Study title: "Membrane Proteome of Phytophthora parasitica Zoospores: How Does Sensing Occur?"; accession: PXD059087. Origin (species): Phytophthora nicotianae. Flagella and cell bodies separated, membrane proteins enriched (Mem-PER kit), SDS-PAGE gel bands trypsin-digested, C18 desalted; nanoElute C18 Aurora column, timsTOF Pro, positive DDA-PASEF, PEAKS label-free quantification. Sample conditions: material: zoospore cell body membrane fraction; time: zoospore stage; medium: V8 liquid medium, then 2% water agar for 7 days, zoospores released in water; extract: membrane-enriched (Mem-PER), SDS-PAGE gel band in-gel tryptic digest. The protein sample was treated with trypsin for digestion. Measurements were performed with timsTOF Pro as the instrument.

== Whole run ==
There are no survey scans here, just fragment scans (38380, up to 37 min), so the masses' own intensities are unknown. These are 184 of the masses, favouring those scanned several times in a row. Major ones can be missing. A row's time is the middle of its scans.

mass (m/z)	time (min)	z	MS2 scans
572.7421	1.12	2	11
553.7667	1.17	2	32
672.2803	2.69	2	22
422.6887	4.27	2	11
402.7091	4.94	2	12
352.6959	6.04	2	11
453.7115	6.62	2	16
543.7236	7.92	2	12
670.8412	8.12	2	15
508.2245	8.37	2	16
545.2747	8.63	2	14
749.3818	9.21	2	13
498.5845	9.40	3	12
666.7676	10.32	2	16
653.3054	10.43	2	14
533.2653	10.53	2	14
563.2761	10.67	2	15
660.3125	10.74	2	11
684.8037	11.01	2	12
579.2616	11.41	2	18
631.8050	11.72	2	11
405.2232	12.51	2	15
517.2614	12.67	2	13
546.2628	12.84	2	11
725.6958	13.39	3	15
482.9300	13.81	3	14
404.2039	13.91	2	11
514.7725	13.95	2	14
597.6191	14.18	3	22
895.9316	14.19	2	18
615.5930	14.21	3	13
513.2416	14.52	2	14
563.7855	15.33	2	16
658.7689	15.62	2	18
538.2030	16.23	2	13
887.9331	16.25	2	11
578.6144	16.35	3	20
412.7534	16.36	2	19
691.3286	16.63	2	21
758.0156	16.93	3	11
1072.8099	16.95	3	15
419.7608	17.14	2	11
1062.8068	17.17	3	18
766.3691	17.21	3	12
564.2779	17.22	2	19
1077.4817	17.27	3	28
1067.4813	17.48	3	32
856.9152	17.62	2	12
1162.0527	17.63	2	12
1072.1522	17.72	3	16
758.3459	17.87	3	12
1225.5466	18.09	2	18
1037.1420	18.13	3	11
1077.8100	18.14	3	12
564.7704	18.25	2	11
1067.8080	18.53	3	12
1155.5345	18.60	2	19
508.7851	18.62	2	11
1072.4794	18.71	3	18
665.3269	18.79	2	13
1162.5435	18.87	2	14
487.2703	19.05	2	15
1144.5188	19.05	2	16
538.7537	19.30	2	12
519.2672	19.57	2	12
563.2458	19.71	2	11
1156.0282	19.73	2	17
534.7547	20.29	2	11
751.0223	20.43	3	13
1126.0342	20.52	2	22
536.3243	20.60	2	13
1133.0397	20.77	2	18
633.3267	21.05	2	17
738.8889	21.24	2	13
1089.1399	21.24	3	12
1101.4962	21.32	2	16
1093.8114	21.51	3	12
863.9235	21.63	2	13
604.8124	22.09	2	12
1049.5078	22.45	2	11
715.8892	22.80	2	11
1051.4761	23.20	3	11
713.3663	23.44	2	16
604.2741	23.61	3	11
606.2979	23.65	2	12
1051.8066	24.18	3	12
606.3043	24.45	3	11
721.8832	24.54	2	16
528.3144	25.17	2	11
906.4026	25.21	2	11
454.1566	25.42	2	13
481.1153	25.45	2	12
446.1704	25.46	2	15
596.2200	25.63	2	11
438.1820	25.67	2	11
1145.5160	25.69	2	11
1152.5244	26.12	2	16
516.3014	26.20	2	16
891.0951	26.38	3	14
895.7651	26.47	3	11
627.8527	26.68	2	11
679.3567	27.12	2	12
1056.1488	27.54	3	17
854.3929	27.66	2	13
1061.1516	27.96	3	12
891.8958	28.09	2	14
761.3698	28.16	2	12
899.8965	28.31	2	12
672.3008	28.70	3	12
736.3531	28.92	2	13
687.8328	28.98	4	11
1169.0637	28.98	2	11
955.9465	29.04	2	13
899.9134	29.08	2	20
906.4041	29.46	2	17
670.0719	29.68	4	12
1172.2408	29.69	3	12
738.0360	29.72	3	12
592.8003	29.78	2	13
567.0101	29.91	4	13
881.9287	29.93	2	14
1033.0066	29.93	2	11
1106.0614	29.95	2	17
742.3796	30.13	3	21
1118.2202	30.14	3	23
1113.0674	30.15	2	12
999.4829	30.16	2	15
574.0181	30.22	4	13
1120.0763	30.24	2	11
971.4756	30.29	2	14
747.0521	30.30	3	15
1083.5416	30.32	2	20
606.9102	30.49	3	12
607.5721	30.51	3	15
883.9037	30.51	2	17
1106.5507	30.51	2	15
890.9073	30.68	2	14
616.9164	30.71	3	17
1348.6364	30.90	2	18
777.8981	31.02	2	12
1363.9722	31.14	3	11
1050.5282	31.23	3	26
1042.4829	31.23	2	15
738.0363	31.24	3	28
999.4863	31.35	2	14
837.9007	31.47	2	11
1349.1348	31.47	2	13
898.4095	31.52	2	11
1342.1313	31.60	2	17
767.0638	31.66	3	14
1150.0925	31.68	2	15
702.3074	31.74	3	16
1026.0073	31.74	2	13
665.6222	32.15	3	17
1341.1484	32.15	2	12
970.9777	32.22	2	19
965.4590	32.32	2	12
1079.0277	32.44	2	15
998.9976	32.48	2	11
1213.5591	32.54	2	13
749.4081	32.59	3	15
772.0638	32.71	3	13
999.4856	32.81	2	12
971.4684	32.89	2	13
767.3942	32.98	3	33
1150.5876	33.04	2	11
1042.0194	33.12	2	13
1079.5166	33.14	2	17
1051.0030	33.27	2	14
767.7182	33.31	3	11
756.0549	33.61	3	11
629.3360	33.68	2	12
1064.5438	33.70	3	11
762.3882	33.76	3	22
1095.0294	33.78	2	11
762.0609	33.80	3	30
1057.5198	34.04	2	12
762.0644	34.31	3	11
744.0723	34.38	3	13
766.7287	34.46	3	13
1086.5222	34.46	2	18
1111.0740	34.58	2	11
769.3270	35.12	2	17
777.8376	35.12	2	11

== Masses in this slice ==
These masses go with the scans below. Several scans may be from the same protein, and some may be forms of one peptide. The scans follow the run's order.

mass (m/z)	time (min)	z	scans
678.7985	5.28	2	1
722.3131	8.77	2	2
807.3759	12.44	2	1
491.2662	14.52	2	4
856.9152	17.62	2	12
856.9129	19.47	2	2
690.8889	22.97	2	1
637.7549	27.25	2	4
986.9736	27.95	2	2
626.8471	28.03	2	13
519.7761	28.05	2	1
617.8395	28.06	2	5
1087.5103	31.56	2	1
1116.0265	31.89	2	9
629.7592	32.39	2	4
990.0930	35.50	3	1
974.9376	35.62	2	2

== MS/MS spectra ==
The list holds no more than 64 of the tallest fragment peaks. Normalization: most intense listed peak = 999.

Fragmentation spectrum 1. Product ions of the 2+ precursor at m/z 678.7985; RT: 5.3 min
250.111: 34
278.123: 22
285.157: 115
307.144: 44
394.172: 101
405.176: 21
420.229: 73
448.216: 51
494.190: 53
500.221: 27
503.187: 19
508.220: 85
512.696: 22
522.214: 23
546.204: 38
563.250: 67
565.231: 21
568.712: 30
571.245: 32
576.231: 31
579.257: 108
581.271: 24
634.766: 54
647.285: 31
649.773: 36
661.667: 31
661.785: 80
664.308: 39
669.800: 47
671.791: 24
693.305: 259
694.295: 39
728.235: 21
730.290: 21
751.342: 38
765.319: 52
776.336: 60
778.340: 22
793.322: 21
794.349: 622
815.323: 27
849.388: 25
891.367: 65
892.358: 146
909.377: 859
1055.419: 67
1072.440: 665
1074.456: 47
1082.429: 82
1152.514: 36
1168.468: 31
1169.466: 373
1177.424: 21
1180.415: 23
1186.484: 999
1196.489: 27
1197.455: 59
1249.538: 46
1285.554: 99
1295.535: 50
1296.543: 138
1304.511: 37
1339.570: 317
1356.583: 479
Candidate: AVNYDTNANSC(cam)K [almost certain]
From: Uncharacterized protein (AM587_10004340, A0A0W8CW84)
Assignments:
y2+: 307.144
y4+: 508.220
y5+: 579.257
y6+: 693.305
y7+: 794.349
y8+: 909.377
y9+: 1072.440
y10+: 1186.484
y11+: 1285.554
b3+: 285.157
b4+: 448.216
b5+: 563.250
b7+: 778.340
y7-H2O+: 776.336
y8-H2O+: 891.367
y8-NH3+: 892.358
y9-NH3+: 1055.419
y10-H2O+: 1168.468
y10-NH3+: 1169.466
y11-NH3++: 634.766
a4+: 420.229
precursor-H2O++: 669.800
precursor+: 1356.583
internal NYDT: 494.190

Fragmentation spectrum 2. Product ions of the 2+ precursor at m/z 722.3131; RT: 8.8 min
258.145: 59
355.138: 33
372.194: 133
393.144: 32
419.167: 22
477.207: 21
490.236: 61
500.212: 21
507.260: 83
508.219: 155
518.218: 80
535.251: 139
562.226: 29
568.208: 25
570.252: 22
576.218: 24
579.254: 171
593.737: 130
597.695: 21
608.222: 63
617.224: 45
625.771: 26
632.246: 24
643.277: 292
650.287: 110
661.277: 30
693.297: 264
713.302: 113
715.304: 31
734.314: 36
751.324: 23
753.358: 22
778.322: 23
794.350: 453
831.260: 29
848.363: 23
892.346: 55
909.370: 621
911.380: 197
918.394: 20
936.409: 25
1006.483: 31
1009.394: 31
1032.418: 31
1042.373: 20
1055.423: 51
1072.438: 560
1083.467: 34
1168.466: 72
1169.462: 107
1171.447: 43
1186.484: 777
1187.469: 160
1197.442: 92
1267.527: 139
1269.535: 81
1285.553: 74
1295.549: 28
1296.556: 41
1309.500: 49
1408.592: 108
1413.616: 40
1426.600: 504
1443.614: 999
Compared with scan 1, the neutral mass is about 87.03 Da heavier. Shared peaks include that scan's y4+, y5+, y6+, y7+, y8+, y9+, y10+ and y11+. Shifted by that mass: that scan's b3+ to 372.194 (b4+ here), b4+ to 535.251 (b5+ here), b5+ to 650.287 (b6+ here).
Candidate: SAVNYDTNANSC(cam)K [almost certain]
From: Uncharacterized protein (AM587_10004340, A0A0W8CW84)
Assignments:
y4+: 508.219
y5+: 579.254
y6+: 693.297
y7+: 794.350
y8+: 909.370
y9+: 1072.438
y10+: 1186.484
y10++: 593.737
y11+: 1285.553
y11++: 643.277
b3+: 258.145
b4+: 372.194
b5+: 535.251
b6+: 650.287
b7+: 751.324
b9+: 936.409
y5-NH3+: 562.226
y8-NH3+: 892.346
y9-NH3+: 1055.423
y10-H2O+: 1168.466
y10-NH3+: 1169.462
y11-H2O+: 1267.527
b5-NH3+: 518.218
b9-H2O+: 918.394
a5+: 507.260
precursor-H2O++: 713.302
precursor+: 1443.614
internal NYD: 393.144

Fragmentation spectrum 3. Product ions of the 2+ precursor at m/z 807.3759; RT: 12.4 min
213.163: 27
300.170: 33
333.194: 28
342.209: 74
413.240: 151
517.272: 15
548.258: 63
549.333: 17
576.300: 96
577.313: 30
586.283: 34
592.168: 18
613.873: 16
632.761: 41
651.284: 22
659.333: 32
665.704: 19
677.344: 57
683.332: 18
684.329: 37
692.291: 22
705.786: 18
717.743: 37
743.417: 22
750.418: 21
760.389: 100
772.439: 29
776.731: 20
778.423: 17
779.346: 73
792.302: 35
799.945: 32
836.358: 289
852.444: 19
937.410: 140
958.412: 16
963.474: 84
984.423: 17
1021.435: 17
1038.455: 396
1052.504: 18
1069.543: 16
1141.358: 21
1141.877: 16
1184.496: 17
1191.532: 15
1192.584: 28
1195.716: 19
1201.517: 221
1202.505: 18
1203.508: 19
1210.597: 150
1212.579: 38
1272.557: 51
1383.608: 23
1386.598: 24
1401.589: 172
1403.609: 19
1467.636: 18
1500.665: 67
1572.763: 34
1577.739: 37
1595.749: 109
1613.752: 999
Candidate: IVEAYTTGQSC(cam)AADK [almost certain]
From: Uncharacterized protein (AM587_10004340, A0A0W8CW84)
Assignments:
y6+: 651.284
y7+: 779.346
y8+: 836.358
y9+: 937.410
y10+: 1038.455
y11+: 1201.517
y12+: 1272.557
y13+: 1401.589
y14+: 1500.665
b2+: 213.163
b3+: 342.209
b4+: 413.240
b5+: 576.300
b6+: 677.344
b9+: 963.474
b14+: 1467.636
y10-NH3+: 1021.435
y11-NH3+: 1184.496
y13-H2O+: 1383.608
y13-H2O++: 692.291
b6-H2O+: 659.333
b7-H2O+: 760.389
precursor+: 1613.752

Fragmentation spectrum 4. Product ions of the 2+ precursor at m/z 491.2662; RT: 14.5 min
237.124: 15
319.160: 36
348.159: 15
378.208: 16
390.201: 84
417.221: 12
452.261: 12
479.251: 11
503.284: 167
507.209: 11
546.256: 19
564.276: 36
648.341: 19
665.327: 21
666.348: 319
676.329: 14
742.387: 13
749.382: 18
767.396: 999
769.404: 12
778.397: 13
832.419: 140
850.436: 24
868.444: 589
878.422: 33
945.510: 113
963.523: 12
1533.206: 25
Candidate: ITTYLADGK [almost certain]
From: Uncharacterized protein (AM587_10004340, A0A0W8CW84)
Assignments:
y3+: 319.160
y4+: 390.201
y5+: 503.284
y6+: 666.348
y7+: 767.396
y8+: 868.444
b4+: 479.251
b7+: 778.397
y6-H2O+: 648.341
y7-H2O+: 749.382
y8-H2O+: 850.436

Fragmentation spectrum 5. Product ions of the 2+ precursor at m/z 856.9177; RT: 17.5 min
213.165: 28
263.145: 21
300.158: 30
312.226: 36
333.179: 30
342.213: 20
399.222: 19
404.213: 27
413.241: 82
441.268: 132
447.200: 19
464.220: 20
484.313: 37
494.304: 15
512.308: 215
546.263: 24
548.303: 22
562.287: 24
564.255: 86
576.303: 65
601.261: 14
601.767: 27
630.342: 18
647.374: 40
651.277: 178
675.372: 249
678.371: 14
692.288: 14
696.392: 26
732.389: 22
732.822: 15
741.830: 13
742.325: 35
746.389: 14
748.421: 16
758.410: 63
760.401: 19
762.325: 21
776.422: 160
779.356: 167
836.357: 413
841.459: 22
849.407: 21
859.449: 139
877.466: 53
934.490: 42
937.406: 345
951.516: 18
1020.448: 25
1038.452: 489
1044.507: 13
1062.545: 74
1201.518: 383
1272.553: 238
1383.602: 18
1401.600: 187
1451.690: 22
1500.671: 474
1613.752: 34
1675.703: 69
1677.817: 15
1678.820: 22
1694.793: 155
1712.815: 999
Relative to scan 3, this peptide measures about 99.08 Da heavier. Recurring here: that scan's y6+, y8+, y9+, y10+, y11+, y12+, y13+ and y14+. Moved by the same mass: that scan's b5+ to 675.372 (b6+ here), b6+ to 776.422 (b7+ here), b9+ to 1062.545 (b10+ here).
Candidate: VIVEAYTTGQSC(cam)AADK [almost certain]
From: Uncharacterized protein (AM587_10004340, A0A0W8CW84)
Assignments:
y3+: 333.179
y4+: 404.213
y6+: 651.277
y8+: 836.357
y9+: 937.406
y10+: 1038.452
y11+: 1201.518
y11++: 601.261
y12+: 1272.553
y13+: 1401.600
y14+: 1500.671
y15+: 1613.752
b3+: 312.226
b4+: 441.268
b5+: 512.308
b6+: 675.372
b7+: 776.422
b8+: 877.466
b9+: 934.490
b10+: 1062.545
b14+: 1451.690
y10-H2O+: 1020.448
y13-H2O++: 692.288
y14-H2O++: 741.830
y14-NH3++: 742.325
b5-H2O+: 494.304
b7-H2O+: 758.410
b8-H2O+: 859.449
a5+: 484.313
a6+: 647.374
a7+: 748.421
precursor+: 1712.815
internal VEA: 300.158
internal IVEA: 413.241

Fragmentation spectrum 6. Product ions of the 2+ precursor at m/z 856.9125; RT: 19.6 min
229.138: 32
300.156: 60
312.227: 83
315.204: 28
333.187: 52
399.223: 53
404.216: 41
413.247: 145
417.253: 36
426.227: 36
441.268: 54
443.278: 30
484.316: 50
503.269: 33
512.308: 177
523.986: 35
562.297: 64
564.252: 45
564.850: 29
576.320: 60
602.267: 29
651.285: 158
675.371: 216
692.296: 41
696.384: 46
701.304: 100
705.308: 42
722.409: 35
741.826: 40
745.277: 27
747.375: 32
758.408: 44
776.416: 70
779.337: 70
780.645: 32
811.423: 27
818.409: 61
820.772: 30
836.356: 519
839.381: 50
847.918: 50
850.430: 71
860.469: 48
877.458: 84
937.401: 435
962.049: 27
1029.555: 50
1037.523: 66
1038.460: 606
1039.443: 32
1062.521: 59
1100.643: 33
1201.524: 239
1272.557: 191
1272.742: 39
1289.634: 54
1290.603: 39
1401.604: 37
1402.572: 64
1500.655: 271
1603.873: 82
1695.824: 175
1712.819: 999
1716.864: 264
Same precursor as scan 5, but 2 min later. The peaks in common include scan 5's y6+, y8+, y9+, y10+, y11+, y12+, y13+ and y14+.
Candidate: VIVEAYTTGQSC(cam)AADK [almost certain]
From: Uncharacterized protein (AM587_10004340, A0A0W8CW84)
Assignments:
y4+: 404.216
y5+: 564.252
y6+: 651.285
y7+: 779.337
y8+: 836.356
y9+: 937.401
y10+: 1038.460
y11+: 1201.524
y12+: 1272.557
y13+: 1401.604
y13++: 701.304
y14+: 1500.655
b3+: 312.227
b4+: 441.268
b5+: 512.308
b6+: 675.371
b7+: 776.416
b8+: 877.458
y13-H2O++: 692.296
y14-H2O++: 741.826
b7-H2O+: 758.408
a5+: 484.316
precursor-H2O++: 847.918
precursor+: 1712.819
internal VEA: 300.156

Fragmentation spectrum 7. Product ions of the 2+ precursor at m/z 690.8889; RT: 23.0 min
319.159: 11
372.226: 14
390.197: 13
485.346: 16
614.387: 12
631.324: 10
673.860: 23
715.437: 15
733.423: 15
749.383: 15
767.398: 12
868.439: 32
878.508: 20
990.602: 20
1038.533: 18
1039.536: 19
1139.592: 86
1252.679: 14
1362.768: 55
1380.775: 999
Against scan 4, the neutral mass is about 399.25 Da heavier. The peaks in common include that scan's y3+, y4+, y7+ and y8+. Moved by the same mass: scan 4's b4+ to 878.508 (b8+ here).
Candidate: KLTGITTYLADGK [almost certain]
From: Uncharacterized protein (AM587_10004340, A0A0W8CW84)
Assignments:
y3+: 319.159
y4+: 390.197
y7+: 767.398
y8+: 868.439
y10+: 1038.533
y11+: 1139.592
y12+: 1252.679
b6+: 614.387
b7+: 715.437
b8+: 878.508
y7-H2O+: 749.383
precursor+: 1380.775
y10+ isotope: 1039.536

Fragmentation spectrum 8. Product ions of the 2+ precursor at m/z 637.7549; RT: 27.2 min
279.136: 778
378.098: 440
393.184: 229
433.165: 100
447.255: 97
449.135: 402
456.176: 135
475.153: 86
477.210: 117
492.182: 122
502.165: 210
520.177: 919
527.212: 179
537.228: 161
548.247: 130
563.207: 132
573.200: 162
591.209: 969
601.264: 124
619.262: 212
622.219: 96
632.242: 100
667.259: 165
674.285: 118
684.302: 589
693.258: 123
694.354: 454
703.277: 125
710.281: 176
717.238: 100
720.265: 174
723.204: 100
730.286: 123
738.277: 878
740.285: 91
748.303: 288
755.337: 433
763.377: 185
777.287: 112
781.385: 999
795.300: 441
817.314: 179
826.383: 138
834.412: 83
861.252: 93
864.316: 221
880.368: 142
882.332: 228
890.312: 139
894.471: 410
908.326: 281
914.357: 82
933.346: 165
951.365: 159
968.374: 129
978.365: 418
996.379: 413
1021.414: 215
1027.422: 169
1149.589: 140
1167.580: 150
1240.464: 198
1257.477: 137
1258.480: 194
Candidate: DDM(ox)AAAFGSNPY [almost certain]
From: Uncharacterized protein (AM587_10004340, A0A0W8CW84)
Assignments:
y2+: 279.136
y3+: 393.184
y5+: 537.228
y6+: 684.302
y7+: 755.337
y8+: 826.383
b3+: 378.098
b4+: 449.135
b5+: 520.177
b6+: 591.209
b7+: 738.277
b8+: 795.300
b9+: 882.332
b10+: 996.379
y10-NH3+: 1027.422
b5-CH4SO+: 456.176
b5-H2O+: 502.165
b6-CH4SO+: 527.212
b6-H2O+: 573.200
b7-CH4SO+: 674.285
b7-H2O+: 720.265
b8-H2O+: 777.287
b9-H2O+: 864.316
b10-H2O+: 978.365
a7+: 710.281

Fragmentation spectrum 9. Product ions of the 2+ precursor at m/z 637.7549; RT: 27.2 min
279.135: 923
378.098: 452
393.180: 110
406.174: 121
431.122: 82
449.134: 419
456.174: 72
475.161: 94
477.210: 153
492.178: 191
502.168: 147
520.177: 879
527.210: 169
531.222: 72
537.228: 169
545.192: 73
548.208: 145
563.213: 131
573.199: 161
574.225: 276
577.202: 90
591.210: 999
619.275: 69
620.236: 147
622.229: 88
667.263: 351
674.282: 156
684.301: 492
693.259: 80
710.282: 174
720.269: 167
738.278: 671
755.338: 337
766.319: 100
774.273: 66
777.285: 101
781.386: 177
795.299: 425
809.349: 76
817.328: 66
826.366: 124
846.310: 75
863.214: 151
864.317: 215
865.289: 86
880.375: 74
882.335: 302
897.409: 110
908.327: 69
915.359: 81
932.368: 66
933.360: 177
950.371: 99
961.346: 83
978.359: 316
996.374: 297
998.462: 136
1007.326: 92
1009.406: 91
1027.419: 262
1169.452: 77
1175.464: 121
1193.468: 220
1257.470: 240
Same precursor as scan 8 and at about the same time. Shared peaks include scan 8's b8+, b9+, b10+, y2+, y3+, y5+, y6+ and y7+.
Candidate: DDM(ox)AAAFGSNPY [almost certain]
From: Uncharacterized protein (AM587_10004340, A0A0W8CW84)
Assignments:
y2+: 279.135
y3+: 393.180
y5+: 537.228
y6+: 684.301
y7+: 755.338
y9+: 897.409
b3+: 378.098
b4+: 449.134
b5+: 520.177
b6+: 591.210
b7+: 738.278
b8+: 795.299
b9+: 882.335
b10+: 996.374
y8-NH3+: 809.349
y10-NH3+: 1027.419
b4-H2O+: 431.122
b5-CH4SO+: 456.174
b6-CH4SO+: 527.210
b6-H2O+: 573.199
b7-CH4SO+: 674.282
b7-H2O+: 720.269
b8-H2O+: 777.285
b9-H2O+: 864.317
b10-H2O+: 978.359
a5+: 492.178
a6+: 563.213
a7+: 710.282
internal FGSN: 406.174

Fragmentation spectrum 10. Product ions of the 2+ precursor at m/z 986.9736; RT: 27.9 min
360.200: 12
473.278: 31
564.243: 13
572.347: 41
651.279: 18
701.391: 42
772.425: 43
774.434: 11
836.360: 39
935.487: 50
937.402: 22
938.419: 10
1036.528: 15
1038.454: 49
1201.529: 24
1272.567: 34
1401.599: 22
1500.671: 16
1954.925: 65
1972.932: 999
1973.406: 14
Against scan 5, the neutral mass is about 260.11 Da heavier. Recurring here: scan 5's y6+, y8+, y9+, y10+, y11+, y12+, y13+ and y14+. Shifted by that mass: that scan's b3+ to 572.347 (b5+ here), b4+ to 701.391 (b6+ here), b5+ to 772.425 (b7+ here), b6+ to 935.487 (b8+ here), b7+ to 1036.528 (b9+ here).
Candidate: PYVIVEAYTTGQSC(cam)AADK [almost certain]
From: Uncharacterized protein (AM587_10004340, A0A0W8CW84)
Assignments:
y5+: 564.243
y6+: 651.279
y8+: 836.360
y9+: 937.402
y10+: 1038.454
y11+: 1201.529
y12+: 1272.567
y13+: 1401.599
y14+: 1500.671
b4+: 473.278
b5+: 572.347
b6+: 701.391
b7+: 772.425
b8+: 935.487
b9+: 1036.528
precursor+: 1972.932

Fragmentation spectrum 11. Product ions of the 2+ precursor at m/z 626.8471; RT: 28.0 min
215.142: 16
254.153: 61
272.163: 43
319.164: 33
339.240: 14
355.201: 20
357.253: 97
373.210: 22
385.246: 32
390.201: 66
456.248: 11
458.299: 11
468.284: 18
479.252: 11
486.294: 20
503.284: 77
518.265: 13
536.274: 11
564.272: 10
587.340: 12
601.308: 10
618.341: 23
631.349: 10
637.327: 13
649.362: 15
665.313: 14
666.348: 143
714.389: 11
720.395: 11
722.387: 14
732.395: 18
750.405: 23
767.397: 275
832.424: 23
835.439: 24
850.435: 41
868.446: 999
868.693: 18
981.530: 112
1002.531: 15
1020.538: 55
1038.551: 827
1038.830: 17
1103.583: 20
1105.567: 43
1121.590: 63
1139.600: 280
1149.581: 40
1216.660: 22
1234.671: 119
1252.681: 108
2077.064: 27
Against scan 7, this peptide measures about 128.08 Da lighter. The peaks in common include that scan's y3+, y4+, y7+, y8+, y10+ and y11+. Moved by the same mass: that scan's b6+ to 486.294 (b5+ here), b7+ to 587.340 (b6+ here).
Candidate: LTGITTYLADGK [almost certain]
From: Uncharacterized protein (AM587_10004340, A0A0W8CW84)
Assignments:
y3+: 319.164
y4+: 390.201
y5+: 503.284
y6+: 666.348
y7+: 767.397
y8+: 868.446
y9+: 981.530
y10+: 1038.551
y11+: 1139.600
b2+: 215.142
b3+: 272.163
b4+: 385.246
b5+: 486.294
b6+: 587.340
b7+: 750.405
y8-H2O+: 850.435
y10-H2O+: 1020.538
y11-H2O+: 1121.590
b3-H2O+: 254.153
b5-H2O+: 468.284
b7-H2O+: 732.395
a4+: 357.253
a5+: 458.299
precursor+: 1252.681
internal TGIT: 373.210
internal ITTY: 479.252

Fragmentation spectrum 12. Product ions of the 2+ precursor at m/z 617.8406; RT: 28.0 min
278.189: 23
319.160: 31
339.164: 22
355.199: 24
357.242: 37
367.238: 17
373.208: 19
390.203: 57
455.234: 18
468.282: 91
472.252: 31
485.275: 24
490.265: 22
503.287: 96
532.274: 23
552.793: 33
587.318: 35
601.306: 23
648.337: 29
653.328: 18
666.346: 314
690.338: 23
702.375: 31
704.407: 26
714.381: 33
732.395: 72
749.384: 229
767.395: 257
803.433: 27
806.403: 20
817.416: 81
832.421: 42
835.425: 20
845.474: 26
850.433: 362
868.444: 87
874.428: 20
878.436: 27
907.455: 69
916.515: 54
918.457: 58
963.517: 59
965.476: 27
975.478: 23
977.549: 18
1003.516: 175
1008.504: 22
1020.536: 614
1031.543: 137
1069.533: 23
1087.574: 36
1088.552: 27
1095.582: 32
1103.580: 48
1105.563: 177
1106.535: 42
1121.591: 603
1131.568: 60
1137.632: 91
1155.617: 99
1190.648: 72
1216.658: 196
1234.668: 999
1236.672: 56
Compared with scan 11, this peptide measures about 18.01 Da lighter. Recurring here: scan 11's y3+, y4+, y5+, y6+ and y7+. Shifted by that mass: that scan's b5+ to 468.282, b7+ to 732.395, y8+ to 850.433, y9+ to 963.517, y10+ to 1020.536.
Candidate: LTGIT(-h2o)TYLADGK [about even] / LTGITT(-h2o)YLADGK [less likely]
From: Uncharacterized protein (AM587_10004340, A0A0W8CW84)
Assignments (first sequence):
y3+: 319.160
y4+: 390.203
y5+: 503.287
y6+: 666.346
y7+: 767.395
y8+: 850.433
y9+: 963.517
y10+: 1020.536
y11+: 1121.591
b5+: 468.282
b7+: 732.395
b8+: 845.474
b9+: 916.515
b10+: 1031.543
y5-H2O+: 485.275
y6-H2O+: 648.337
y7-H2O+: 749.384
y8-H2O+: 832.421
y10-NH3+: 1003.516
y11-H2O+: 1103.580
b4-H2O+: 367.238
b7-H2O+: 714.381
precursor+: 1234.668
internal TGIT(-h2o): 355.199

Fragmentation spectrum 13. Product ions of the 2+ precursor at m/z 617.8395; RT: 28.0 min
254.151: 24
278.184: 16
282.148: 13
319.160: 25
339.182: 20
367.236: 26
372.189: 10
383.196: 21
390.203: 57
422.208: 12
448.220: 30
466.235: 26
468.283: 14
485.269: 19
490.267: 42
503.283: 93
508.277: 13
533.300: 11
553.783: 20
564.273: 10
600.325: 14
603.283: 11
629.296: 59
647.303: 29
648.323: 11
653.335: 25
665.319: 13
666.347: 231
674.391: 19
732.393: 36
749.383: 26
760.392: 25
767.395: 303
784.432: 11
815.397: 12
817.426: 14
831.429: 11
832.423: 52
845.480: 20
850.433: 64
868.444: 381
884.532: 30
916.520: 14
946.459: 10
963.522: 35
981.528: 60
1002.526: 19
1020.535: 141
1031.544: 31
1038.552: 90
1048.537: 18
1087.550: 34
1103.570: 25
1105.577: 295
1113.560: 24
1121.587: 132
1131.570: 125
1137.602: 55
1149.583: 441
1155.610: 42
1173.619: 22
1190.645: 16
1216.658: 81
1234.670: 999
Relative to scan 11, this peptide measures about 18.02 Da lighter. Shared peaks include that scan's y3+, y4+, y5+, y6+, y7+, y8+, y9+ and y10+. Shifted by that mass: scan 11's b3+ to 254.151, b4+ to 367.236, b5+ to 468.283, b7+ to 732.393, y11+ to 1121.587.
Candidate: LT(-h2o)GITTYLADGK [more likely than not]
From: Uncharacterized protein (AM587_10004340, A0A0W8CW84), if the peptide is right
Assignments:
y3+: 319.160
y4+: 390.203
y5+: 503.283
y6+: 666.347
y7+: 767.395
y8+: 868.444
y9+: 981.528
y10+: 1038.552
y11+: 1121.587
b3+: 254.151
b4+: 367.236
b5+: 468.283
b7+: 732.393
b8+: 845.480
b9+: 916.520
b10+: 1031.544
y4-H2O+: 372.189
y5-H2O+: 485.269
y7-H2O+: 749.383
y8-H2O+: 850.433
y9-H2O+: 963.522
y10-H2O+: 1020.535
y11-H2O+: 1103.570
precursor+: 1234.670

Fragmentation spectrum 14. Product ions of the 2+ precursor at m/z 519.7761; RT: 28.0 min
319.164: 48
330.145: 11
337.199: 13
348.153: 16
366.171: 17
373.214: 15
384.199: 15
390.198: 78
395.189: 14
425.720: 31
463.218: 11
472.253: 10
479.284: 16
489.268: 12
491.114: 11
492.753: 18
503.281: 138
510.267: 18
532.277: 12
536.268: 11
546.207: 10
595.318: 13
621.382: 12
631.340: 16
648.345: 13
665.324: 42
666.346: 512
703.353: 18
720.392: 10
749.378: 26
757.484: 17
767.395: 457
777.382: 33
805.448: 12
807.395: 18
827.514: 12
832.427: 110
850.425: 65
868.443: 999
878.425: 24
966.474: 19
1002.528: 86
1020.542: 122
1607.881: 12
Against scan 4, the neutral mass is about 57.02 Da heavier. Shared peaks include scan 4's y3+, y4+, y5+, y6+, y7+ and y8+. Shifted by that mass: that scan's b4+ to 536.268 (b5+ here).
Candidate: GITTYLADGK [almost certain]
From: Uncharacterized protein (AM587_10004340, A0A0W8CW84)
Assignments:
y3+: 319.164
y4+: 390.198
y5+: 503.281
y6+: 666.346
y7+: 767.395
y7++: 384.199
y8+: 868.443
b4+: 373.214
b5+: 536.268
b7+: 720.392
y6-H2O+: 648.345
y7-H2O+: 749.378
y8-H2O+: 850.425
y8-H2O++: 425.720
b6-H2O+: 631.340
internal YLAD: 463.218

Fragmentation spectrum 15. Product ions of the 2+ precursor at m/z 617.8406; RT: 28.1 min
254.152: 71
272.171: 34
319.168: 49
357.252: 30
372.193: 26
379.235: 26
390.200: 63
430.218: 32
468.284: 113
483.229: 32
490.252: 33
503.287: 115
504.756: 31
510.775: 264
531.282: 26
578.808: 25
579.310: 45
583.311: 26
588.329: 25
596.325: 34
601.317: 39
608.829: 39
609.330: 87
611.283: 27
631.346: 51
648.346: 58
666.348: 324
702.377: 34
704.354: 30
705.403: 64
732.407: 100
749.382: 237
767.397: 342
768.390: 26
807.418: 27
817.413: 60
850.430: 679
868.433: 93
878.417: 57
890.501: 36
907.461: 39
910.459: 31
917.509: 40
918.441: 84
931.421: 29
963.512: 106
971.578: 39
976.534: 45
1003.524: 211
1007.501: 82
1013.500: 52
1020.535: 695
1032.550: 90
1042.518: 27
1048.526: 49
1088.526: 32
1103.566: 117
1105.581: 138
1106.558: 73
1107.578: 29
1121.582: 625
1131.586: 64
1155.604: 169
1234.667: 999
Against scan 11, the neutral mass is about 18.01 Da lighter. Shared peaks include scan 11's y4+, y5+, y6+ and y7+. Shifted by that mass: that scan's b5+ to 468.284, b7+ to 732.407, y8+ to 850.430, y9+ to 963.512, y10+ to 1020.535.
Candidate: LTGIT(-h2o)TYLADGK [more likely than not] / LTGITT(-h2o)YLADGK [less likely]
From: Uncharacterized protein (AM587_10004340, A0A0W8CW84)
Assignments (first sequence):
y4+: 390.200
y5+: 503.287
y6+: 666.348
y7+: 767.397
y8+: 850.430
y9+: 963.512
y10+: 1020.535
y10++: 510.775
y11+: 1121.582
b5+: 468.284
b7+: 732.407
y4-H2O+: 372.193
y6-H2O+: 648.346
y7-H2O+: 749.382
y10-NH3+: 1003.524
y11-H2O+: 1103.566
b3-H2O+: 254.152
precursor-H2O++: 608.829
precursor-NH3++: 609.330
precursor+: 1234.667

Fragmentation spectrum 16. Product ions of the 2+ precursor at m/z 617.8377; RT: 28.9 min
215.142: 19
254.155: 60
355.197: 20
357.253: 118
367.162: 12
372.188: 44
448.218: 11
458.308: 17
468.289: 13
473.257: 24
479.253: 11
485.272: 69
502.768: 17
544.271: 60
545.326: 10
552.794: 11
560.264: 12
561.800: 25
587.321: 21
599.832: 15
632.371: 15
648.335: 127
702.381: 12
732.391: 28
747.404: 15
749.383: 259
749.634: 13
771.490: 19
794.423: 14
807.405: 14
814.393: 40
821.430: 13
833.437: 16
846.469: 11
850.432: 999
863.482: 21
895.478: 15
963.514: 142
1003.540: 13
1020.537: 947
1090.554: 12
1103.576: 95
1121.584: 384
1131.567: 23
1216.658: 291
Against scan 11, this peptide measures about 18.02 Da lighter. Shared peaks include scan 11's b2+. Shifted by that mass: that scan's y4+ to 372.188, y5+ to 485.272, y6+ to 648.335, y7+ to 749.383, y8+ to 850.432.
Candidate: LTGITTYLAD(-h2o)GK [highly likely]
From: Uncharacterized protein (AM587_10004340, A0A0W8CW84)
Assignments:
y4+: 372.188
y5+: 485.272
y6+: 648.335
y7+: 749.383
y8+: 850.432
y9+: 963.514
y10+: 1020.537
y11+: 1121.584
b2+: 215.142
b8+: 863.482
y9-H2O++: 473.257
y11-H2O+: 1103.576
b7-H2O+: 732.391
internal ITTY: 479.253

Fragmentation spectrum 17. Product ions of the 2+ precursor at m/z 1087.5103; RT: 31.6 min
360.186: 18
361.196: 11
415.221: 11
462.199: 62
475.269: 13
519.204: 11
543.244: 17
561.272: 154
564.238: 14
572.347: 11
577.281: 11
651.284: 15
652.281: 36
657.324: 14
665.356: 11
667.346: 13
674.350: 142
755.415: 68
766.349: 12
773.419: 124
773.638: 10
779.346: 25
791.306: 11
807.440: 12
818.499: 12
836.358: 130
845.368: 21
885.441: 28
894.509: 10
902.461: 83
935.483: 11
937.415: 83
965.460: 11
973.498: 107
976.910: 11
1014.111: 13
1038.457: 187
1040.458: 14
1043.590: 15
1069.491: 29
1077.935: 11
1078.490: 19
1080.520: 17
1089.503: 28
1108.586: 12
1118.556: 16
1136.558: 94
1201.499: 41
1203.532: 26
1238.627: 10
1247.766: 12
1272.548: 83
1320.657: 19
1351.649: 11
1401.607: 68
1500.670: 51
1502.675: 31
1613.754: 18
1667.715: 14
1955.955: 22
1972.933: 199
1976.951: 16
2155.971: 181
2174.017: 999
Relative to scan 10, this peptide measures about 201.07 Da heavier. The peaks in common include scan 10's y5+, y6+, y8+, y9+, y10+, y12+, y13+ and y14+. Moved by the same mass: that scan's b4+ to 674.350 (b6+ here), b5+ to 773.419 (b7+ here), b6+ to 902.461 (b8+ here), b7+ to 973.498 (b9+ here), b8+ to 1136.558 (b10+ here).
Candidate: SNPYVIVEAYTTGQSC(cam)AADK [almost certain]
From: Uncharacterized protein (AM587_10004340, A0A0W8CW84)
Assignments:
y5+: 564.238
y6+: 651.284
y7+: 779.346
y8+: 836.358
y9+: 937.415
y10+: 1038.457
y11+: 1201.499
y12+: 1272.548
y13+: 1401.607
y14+: 1500.670
y15+: 1613.754
y18+: 1972.933
b4+: 462.199
b5+: 561.272
b6+: 674.350
b7+: 773.419
b8+: 902.461
b9+: 973.498
b10+: 1136.558
b6-NH3+: 657.324
b7-H2O+: 755.415
b8-NH3+: 885.441
b10-H2O+: 1118.556
b12-H2O+: 1320.657
precursor-H2O++: 1078.490
precursor+: 2174.017
internal PYVIV: 572.347

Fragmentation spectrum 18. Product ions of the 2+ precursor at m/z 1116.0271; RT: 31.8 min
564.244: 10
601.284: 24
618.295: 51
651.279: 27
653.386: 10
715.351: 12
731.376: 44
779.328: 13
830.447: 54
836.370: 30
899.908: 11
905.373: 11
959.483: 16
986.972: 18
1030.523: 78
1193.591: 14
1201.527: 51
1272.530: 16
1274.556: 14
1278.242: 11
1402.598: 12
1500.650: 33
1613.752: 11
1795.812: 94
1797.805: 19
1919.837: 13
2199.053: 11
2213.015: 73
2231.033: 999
Compared with scan 17, this peptide measures about 57.03 Da heavier. Recurring here: that scan's y5+, y6+, y7+, y8+, y12+, y14+ and y15+. Moved by the same mass: that scan's b5+ to 618.295 (b6+ here), b6+ to 731.376 (b7+ here), b7+ to 830.447 (b8+ here), b8+ to 959.483 (b9+ here), b9+ to 1030.523 (b10+ here).
Candidate: GSNPYVIVEAYTTGQSC(cam)AADK [almost certain]
From: Uncharacterized protein (AM587_10004340, A0A0W8CW84)
Assignments:
y5+: 564.244
y6+: 651.279
y7+: 779.328
y8+: 836.370
y11+: 1201.527
y12+: 1272.530
y14+: 1500.650
y15+: 1613.752
y18++: 986.972
b6+: 618.295
b7+: 731.376
b8+: 830.447
b9+: 959.483
b10+: 1030.523
b11+: 1193.591
precursor+: 2231.033

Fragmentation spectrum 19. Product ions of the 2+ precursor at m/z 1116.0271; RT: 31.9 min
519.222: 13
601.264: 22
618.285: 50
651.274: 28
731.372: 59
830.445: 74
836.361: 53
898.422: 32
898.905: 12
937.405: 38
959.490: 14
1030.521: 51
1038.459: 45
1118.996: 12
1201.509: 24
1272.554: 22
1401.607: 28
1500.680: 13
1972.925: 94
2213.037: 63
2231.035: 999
Same precursor as scan 18 and at about the same time. The peaks in common include scan 18's b8+, b9+, b10+, y6+, y8+, y11+, y12+ and y14+.
Candidate: GSNPYVIVEAYTTGQSC(cam)AADK [almost certain]
From: Uncharacterized protein (AM587_10004340, A0A0W8CW84)
Assignments:
y6+: 651.274
y8+: 836.361
y9+: 937.405
y10+: 1038.459
y11+: 1201.509
y11++: 601.264
y12+: 1272.554
y13+: 1401.607
y14+: 1500.680
y18+: 1972.925
b5+: 519.222
b6+: 618.285
b7+: 731.372
b8+: 830.445
b9+: 959.490
b10+: 1030.521
precursor+: 2231.035

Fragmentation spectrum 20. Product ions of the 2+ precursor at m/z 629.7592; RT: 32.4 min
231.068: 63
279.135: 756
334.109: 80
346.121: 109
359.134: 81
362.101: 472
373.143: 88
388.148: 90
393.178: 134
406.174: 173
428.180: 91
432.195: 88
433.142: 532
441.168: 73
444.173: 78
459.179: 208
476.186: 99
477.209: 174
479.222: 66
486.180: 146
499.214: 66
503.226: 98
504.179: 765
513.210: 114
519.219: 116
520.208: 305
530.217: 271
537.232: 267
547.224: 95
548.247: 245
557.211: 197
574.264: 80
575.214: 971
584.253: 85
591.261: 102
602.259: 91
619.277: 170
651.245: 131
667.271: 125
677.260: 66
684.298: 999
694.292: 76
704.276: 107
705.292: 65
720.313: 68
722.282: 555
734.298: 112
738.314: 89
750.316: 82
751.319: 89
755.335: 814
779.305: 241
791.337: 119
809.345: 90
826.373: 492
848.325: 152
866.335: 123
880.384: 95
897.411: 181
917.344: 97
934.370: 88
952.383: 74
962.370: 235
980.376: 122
Against scan 8, this peptide measures about 15.99 Da lighter. The peaks in common include that scan's y2+, y3+, y5+, y6+, y7+ and y8+. Shifted by that mass: scan 8's b3+ to 362.101, b4+ to 433.142, b5+ to 504.179, b6+ to 575.214, b7+ to 722.282.
Candidate: DDMAAAFGSNPY [almost certain]
From: Uncharacterized protein (AM587_10004340, A0A0W8CW84)
Assignments:
y2+: 279.135
y3+: 393.178
y5+: 537.232
y6+: 684.298
y7+: 755.335
y8+: 826.373
y9+: 897.411
b3+: 362.101
b4+: 433.142
b5+: 504.179
b6+: 575.214
b7+: 722.282
b8+: 779.305
b9+: 866.335
b10+: 980.376
y5-H2O+: 519.219
y5-NH3+: 520.208
y6-NH3+: 667.271
y7-NH3+: 738.314
y8-NH3+: 809.345
y9-NH3+: 880.384
b6-H2O+: 557.211
b7-H2O+: 704.276
b9-H2O+: 848.325
b10-H2O+: 962.370
a3+: 334.109
a7+: 694.292
a10+: 952.383
internal FGSN: 406.174

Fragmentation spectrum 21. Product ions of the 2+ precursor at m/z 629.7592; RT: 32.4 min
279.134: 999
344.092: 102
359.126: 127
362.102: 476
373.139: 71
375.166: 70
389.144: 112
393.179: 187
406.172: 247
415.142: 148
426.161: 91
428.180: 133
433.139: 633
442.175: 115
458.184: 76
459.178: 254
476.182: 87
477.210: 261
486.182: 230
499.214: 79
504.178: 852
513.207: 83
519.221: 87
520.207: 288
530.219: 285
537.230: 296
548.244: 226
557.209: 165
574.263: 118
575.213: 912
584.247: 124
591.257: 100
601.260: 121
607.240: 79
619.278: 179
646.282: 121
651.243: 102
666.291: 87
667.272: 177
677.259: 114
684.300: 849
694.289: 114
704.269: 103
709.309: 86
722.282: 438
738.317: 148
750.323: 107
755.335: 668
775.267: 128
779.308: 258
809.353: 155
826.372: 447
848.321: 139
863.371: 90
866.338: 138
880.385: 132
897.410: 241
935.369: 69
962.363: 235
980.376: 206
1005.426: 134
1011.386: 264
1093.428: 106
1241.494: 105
The same precursor as scan 20 and at about the same time. Recurring here: that scan's b10+, y2+, y3+, y5+, y6+, y7+, y8+ and y9+.
Candidate: DDMAAAFGSNPY [almost certain]
From: Uncharacterized protein (AM587_10004340, A0A0W8CW84)
Assignments:
y2+: 279.134
y3+: 393.179
y5+: 537.230
y6+: 684.300
y7+: 755.335
y8+: 826.372
y9+: 897.410
b3+: 362.102
b4+: 433.139
b5+: 504.178
b6+: 575.213
b7+: 722.282
b8+: 779.308
b9+: 866.338
b10+: 980.376
y3-H2O+: 375.166
y5-H2O+: 519.221
y5-NH3+: 520.207
y6-H2O+: 666.291
y6-NH3+: 667.272
y7-NH3+: 738.317
y8-NH3+: 809.353
y9-NH3+: 880.385
b3-H2O+: 344.092
b7-H2O+: 704.269
b9-H2O+: 848.321
b10-H2O+: 962.363
a5+: 476.182
a7+: 694.289
internal FGSN: 406.172

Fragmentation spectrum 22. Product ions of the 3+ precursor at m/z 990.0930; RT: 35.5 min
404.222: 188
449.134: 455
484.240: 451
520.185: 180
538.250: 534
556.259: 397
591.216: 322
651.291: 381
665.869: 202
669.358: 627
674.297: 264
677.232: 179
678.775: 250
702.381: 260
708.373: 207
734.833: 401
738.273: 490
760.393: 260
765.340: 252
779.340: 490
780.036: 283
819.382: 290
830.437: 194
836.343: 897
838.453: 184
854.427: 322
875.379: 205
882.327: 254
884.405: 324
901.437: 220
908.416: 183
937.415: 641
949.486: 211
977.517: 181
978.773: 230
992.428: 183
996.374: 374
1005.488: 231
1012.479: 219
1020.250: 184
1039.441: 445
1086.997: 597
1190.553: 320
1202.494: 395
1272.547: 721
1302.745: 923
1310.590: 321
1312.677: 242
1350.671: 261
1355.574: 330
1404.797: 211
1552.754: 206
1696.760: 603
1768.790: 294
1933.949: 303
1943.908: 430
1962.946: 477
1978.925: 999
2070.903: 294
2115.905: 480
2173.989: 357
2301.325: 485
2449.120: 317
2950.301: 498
Against scan 8, this peptide measures about 1693.76 Da heavier. Shared peaks include that scan's b4+, b6+, b7+, b9+ and b10+. Shifted by that mass: scan 8's y7+ to 2449.120 (y23+ here).
Candidate: DDM(ox)AAAFGSNPYVIVEAYTTGQSC(cam)AADK [highly likely]
From: Uncharacterized protein (AM587_10004340, A0A0W8CW84)
Assignments:
y4+: 404.222
y7+: 779.340
y8+: 836.343
y9+: 937.415
y12+: 1272.547
y20+: 2173.989
y23+: 2449.120
b4+: 449.134
b6+: 591.216
b7+: 738.273
b9+: 882.327
b10+: 996.374
b13+: 1355.574
b16+: 1696.760
b20-NH3+: 2115.905

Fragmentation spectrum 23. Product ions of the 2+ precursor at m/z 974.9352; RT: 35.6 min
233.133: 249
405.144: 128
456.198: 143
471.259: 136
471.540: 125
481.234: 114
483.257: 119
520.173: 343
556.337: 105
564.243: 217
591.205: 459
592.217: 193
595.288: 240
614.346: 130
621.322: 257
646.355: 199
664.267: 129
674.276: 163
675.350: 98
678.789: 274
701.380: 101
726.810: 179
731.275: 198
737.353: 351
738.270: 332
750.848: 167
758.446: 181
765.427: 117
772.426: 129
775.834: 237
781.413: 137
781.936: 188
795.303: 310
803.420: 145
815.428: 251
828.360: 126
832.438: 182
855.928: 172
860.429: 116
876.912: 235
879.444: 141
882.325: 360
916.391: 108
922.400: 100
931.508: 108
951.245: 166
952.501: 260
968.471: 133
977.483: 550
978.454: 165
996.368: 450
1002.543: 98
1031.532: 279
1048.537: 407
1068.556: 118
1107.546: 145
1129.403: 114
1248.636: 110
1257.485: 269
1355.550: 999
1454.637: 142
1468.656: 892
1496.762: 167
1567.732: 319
Compared with scan 8, this peptide measures about 674.36 Da heavier. Recurring here: that scan's b5+, b6+, b7+, b8+, b9+ and b10+.
Candidate: DDM(ox)AAAFGSNPYVIVEAY [almost certain]
From: Uncharacterized protein (AM587_10004340, A0A0W8CW84)
Assignments:
y4+: 481.234
b5+: 520.173
b6+: 591.205
b7+: 738.270
b8+: 795.303
b9+: 882.325
b10+: 996.368
b13+: 1355.550
b14+: 1468.656
b15+: 1567.732
b7-CH4SO+: 674.276
internal DM(ox)AA: 405.144

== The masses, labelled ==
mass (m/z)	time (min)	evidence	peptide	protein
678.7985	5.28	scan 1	AVNYDTNANSC(cam)K	Uncharacterized protein (A0A0W8CW84)
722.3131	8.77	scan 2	SAVNYDTNANSC(cam)K	Uncharacterized protein (A0A0W8CW84)
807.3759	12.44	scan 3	IVEAYTTGQSC(cam)AADK	Uncharacterized protein (A0A0W8CW84)
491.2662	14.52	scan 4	ITTYLADGK	Uncharacterized protein (A0A0W8CW84)
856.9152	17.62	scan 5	VIVEAYTTGQSC(cam)AADK	Uncharacterized protein (A0A0W8CW84)
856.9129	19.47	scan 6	VIVEAYTTGQSC(cam)AADK	Uncharacterized protein (A0A0W8CW84)
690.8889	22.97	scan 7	KLTGITTYLADGK	Uncharacterized protein (A0A0W8CW84)
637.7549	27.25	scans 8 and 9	DDM(ox)AAAFGSNPY	Uncharacterized protein (A0A0W8CW84)
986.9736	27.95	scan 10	PYVIVEAYTTGQSC(cam)AADK	Uncharacterized protein (A0A0W8CW84)
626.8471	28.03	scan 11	LTGITTYLADGK	Uncharacterized protein (A0A0W8CW84)
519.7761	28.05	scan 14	GITTYLADGK	Uncharacterized protein (A0A0W8CW84)
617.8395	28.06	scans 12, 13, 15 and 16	LTGITTYLAD(-h2o)GK	Uncharacterized protein (A0A0W8CW84)
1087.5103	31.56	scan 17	SNPYVIVEAYTTGQSC(cam)AADK	Uncharacterized protein (A0A0W8CW84)
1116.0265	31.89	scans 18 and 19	GSNPYVIVEAYTTGQSC(cam)AADK	Uncharacterized protein (A0A0W8CW84)
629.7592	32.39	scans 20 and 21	DDMAAAFGSNPY	Uncharacterized protein (A0A0W8CW84)
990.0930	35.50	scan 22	DDM(ox)AAAFGSNPYVIVEAYTTGQSC(cam)AADK	Uncharacterized protein (A0A0W8CW84)
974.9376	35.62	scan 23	DDM(ox)AAAFGSNPYVIVEAY	Uncharacterized protein (A0A0W8CW84)

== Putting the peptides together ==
- Scans 1, 2, 3, 4, 5, 6, 7, 8, 9, 10, 11, 12, 14, 15, 16, 17, 18, 19, 20, 21, 22 and 23: 14 peptides of Uncharacterized protein (AM587_10004340, A0A0W8CW84). These scans cover residues 845-857 and 900-939 of its 3014 residues. Scan 13 may belong here too.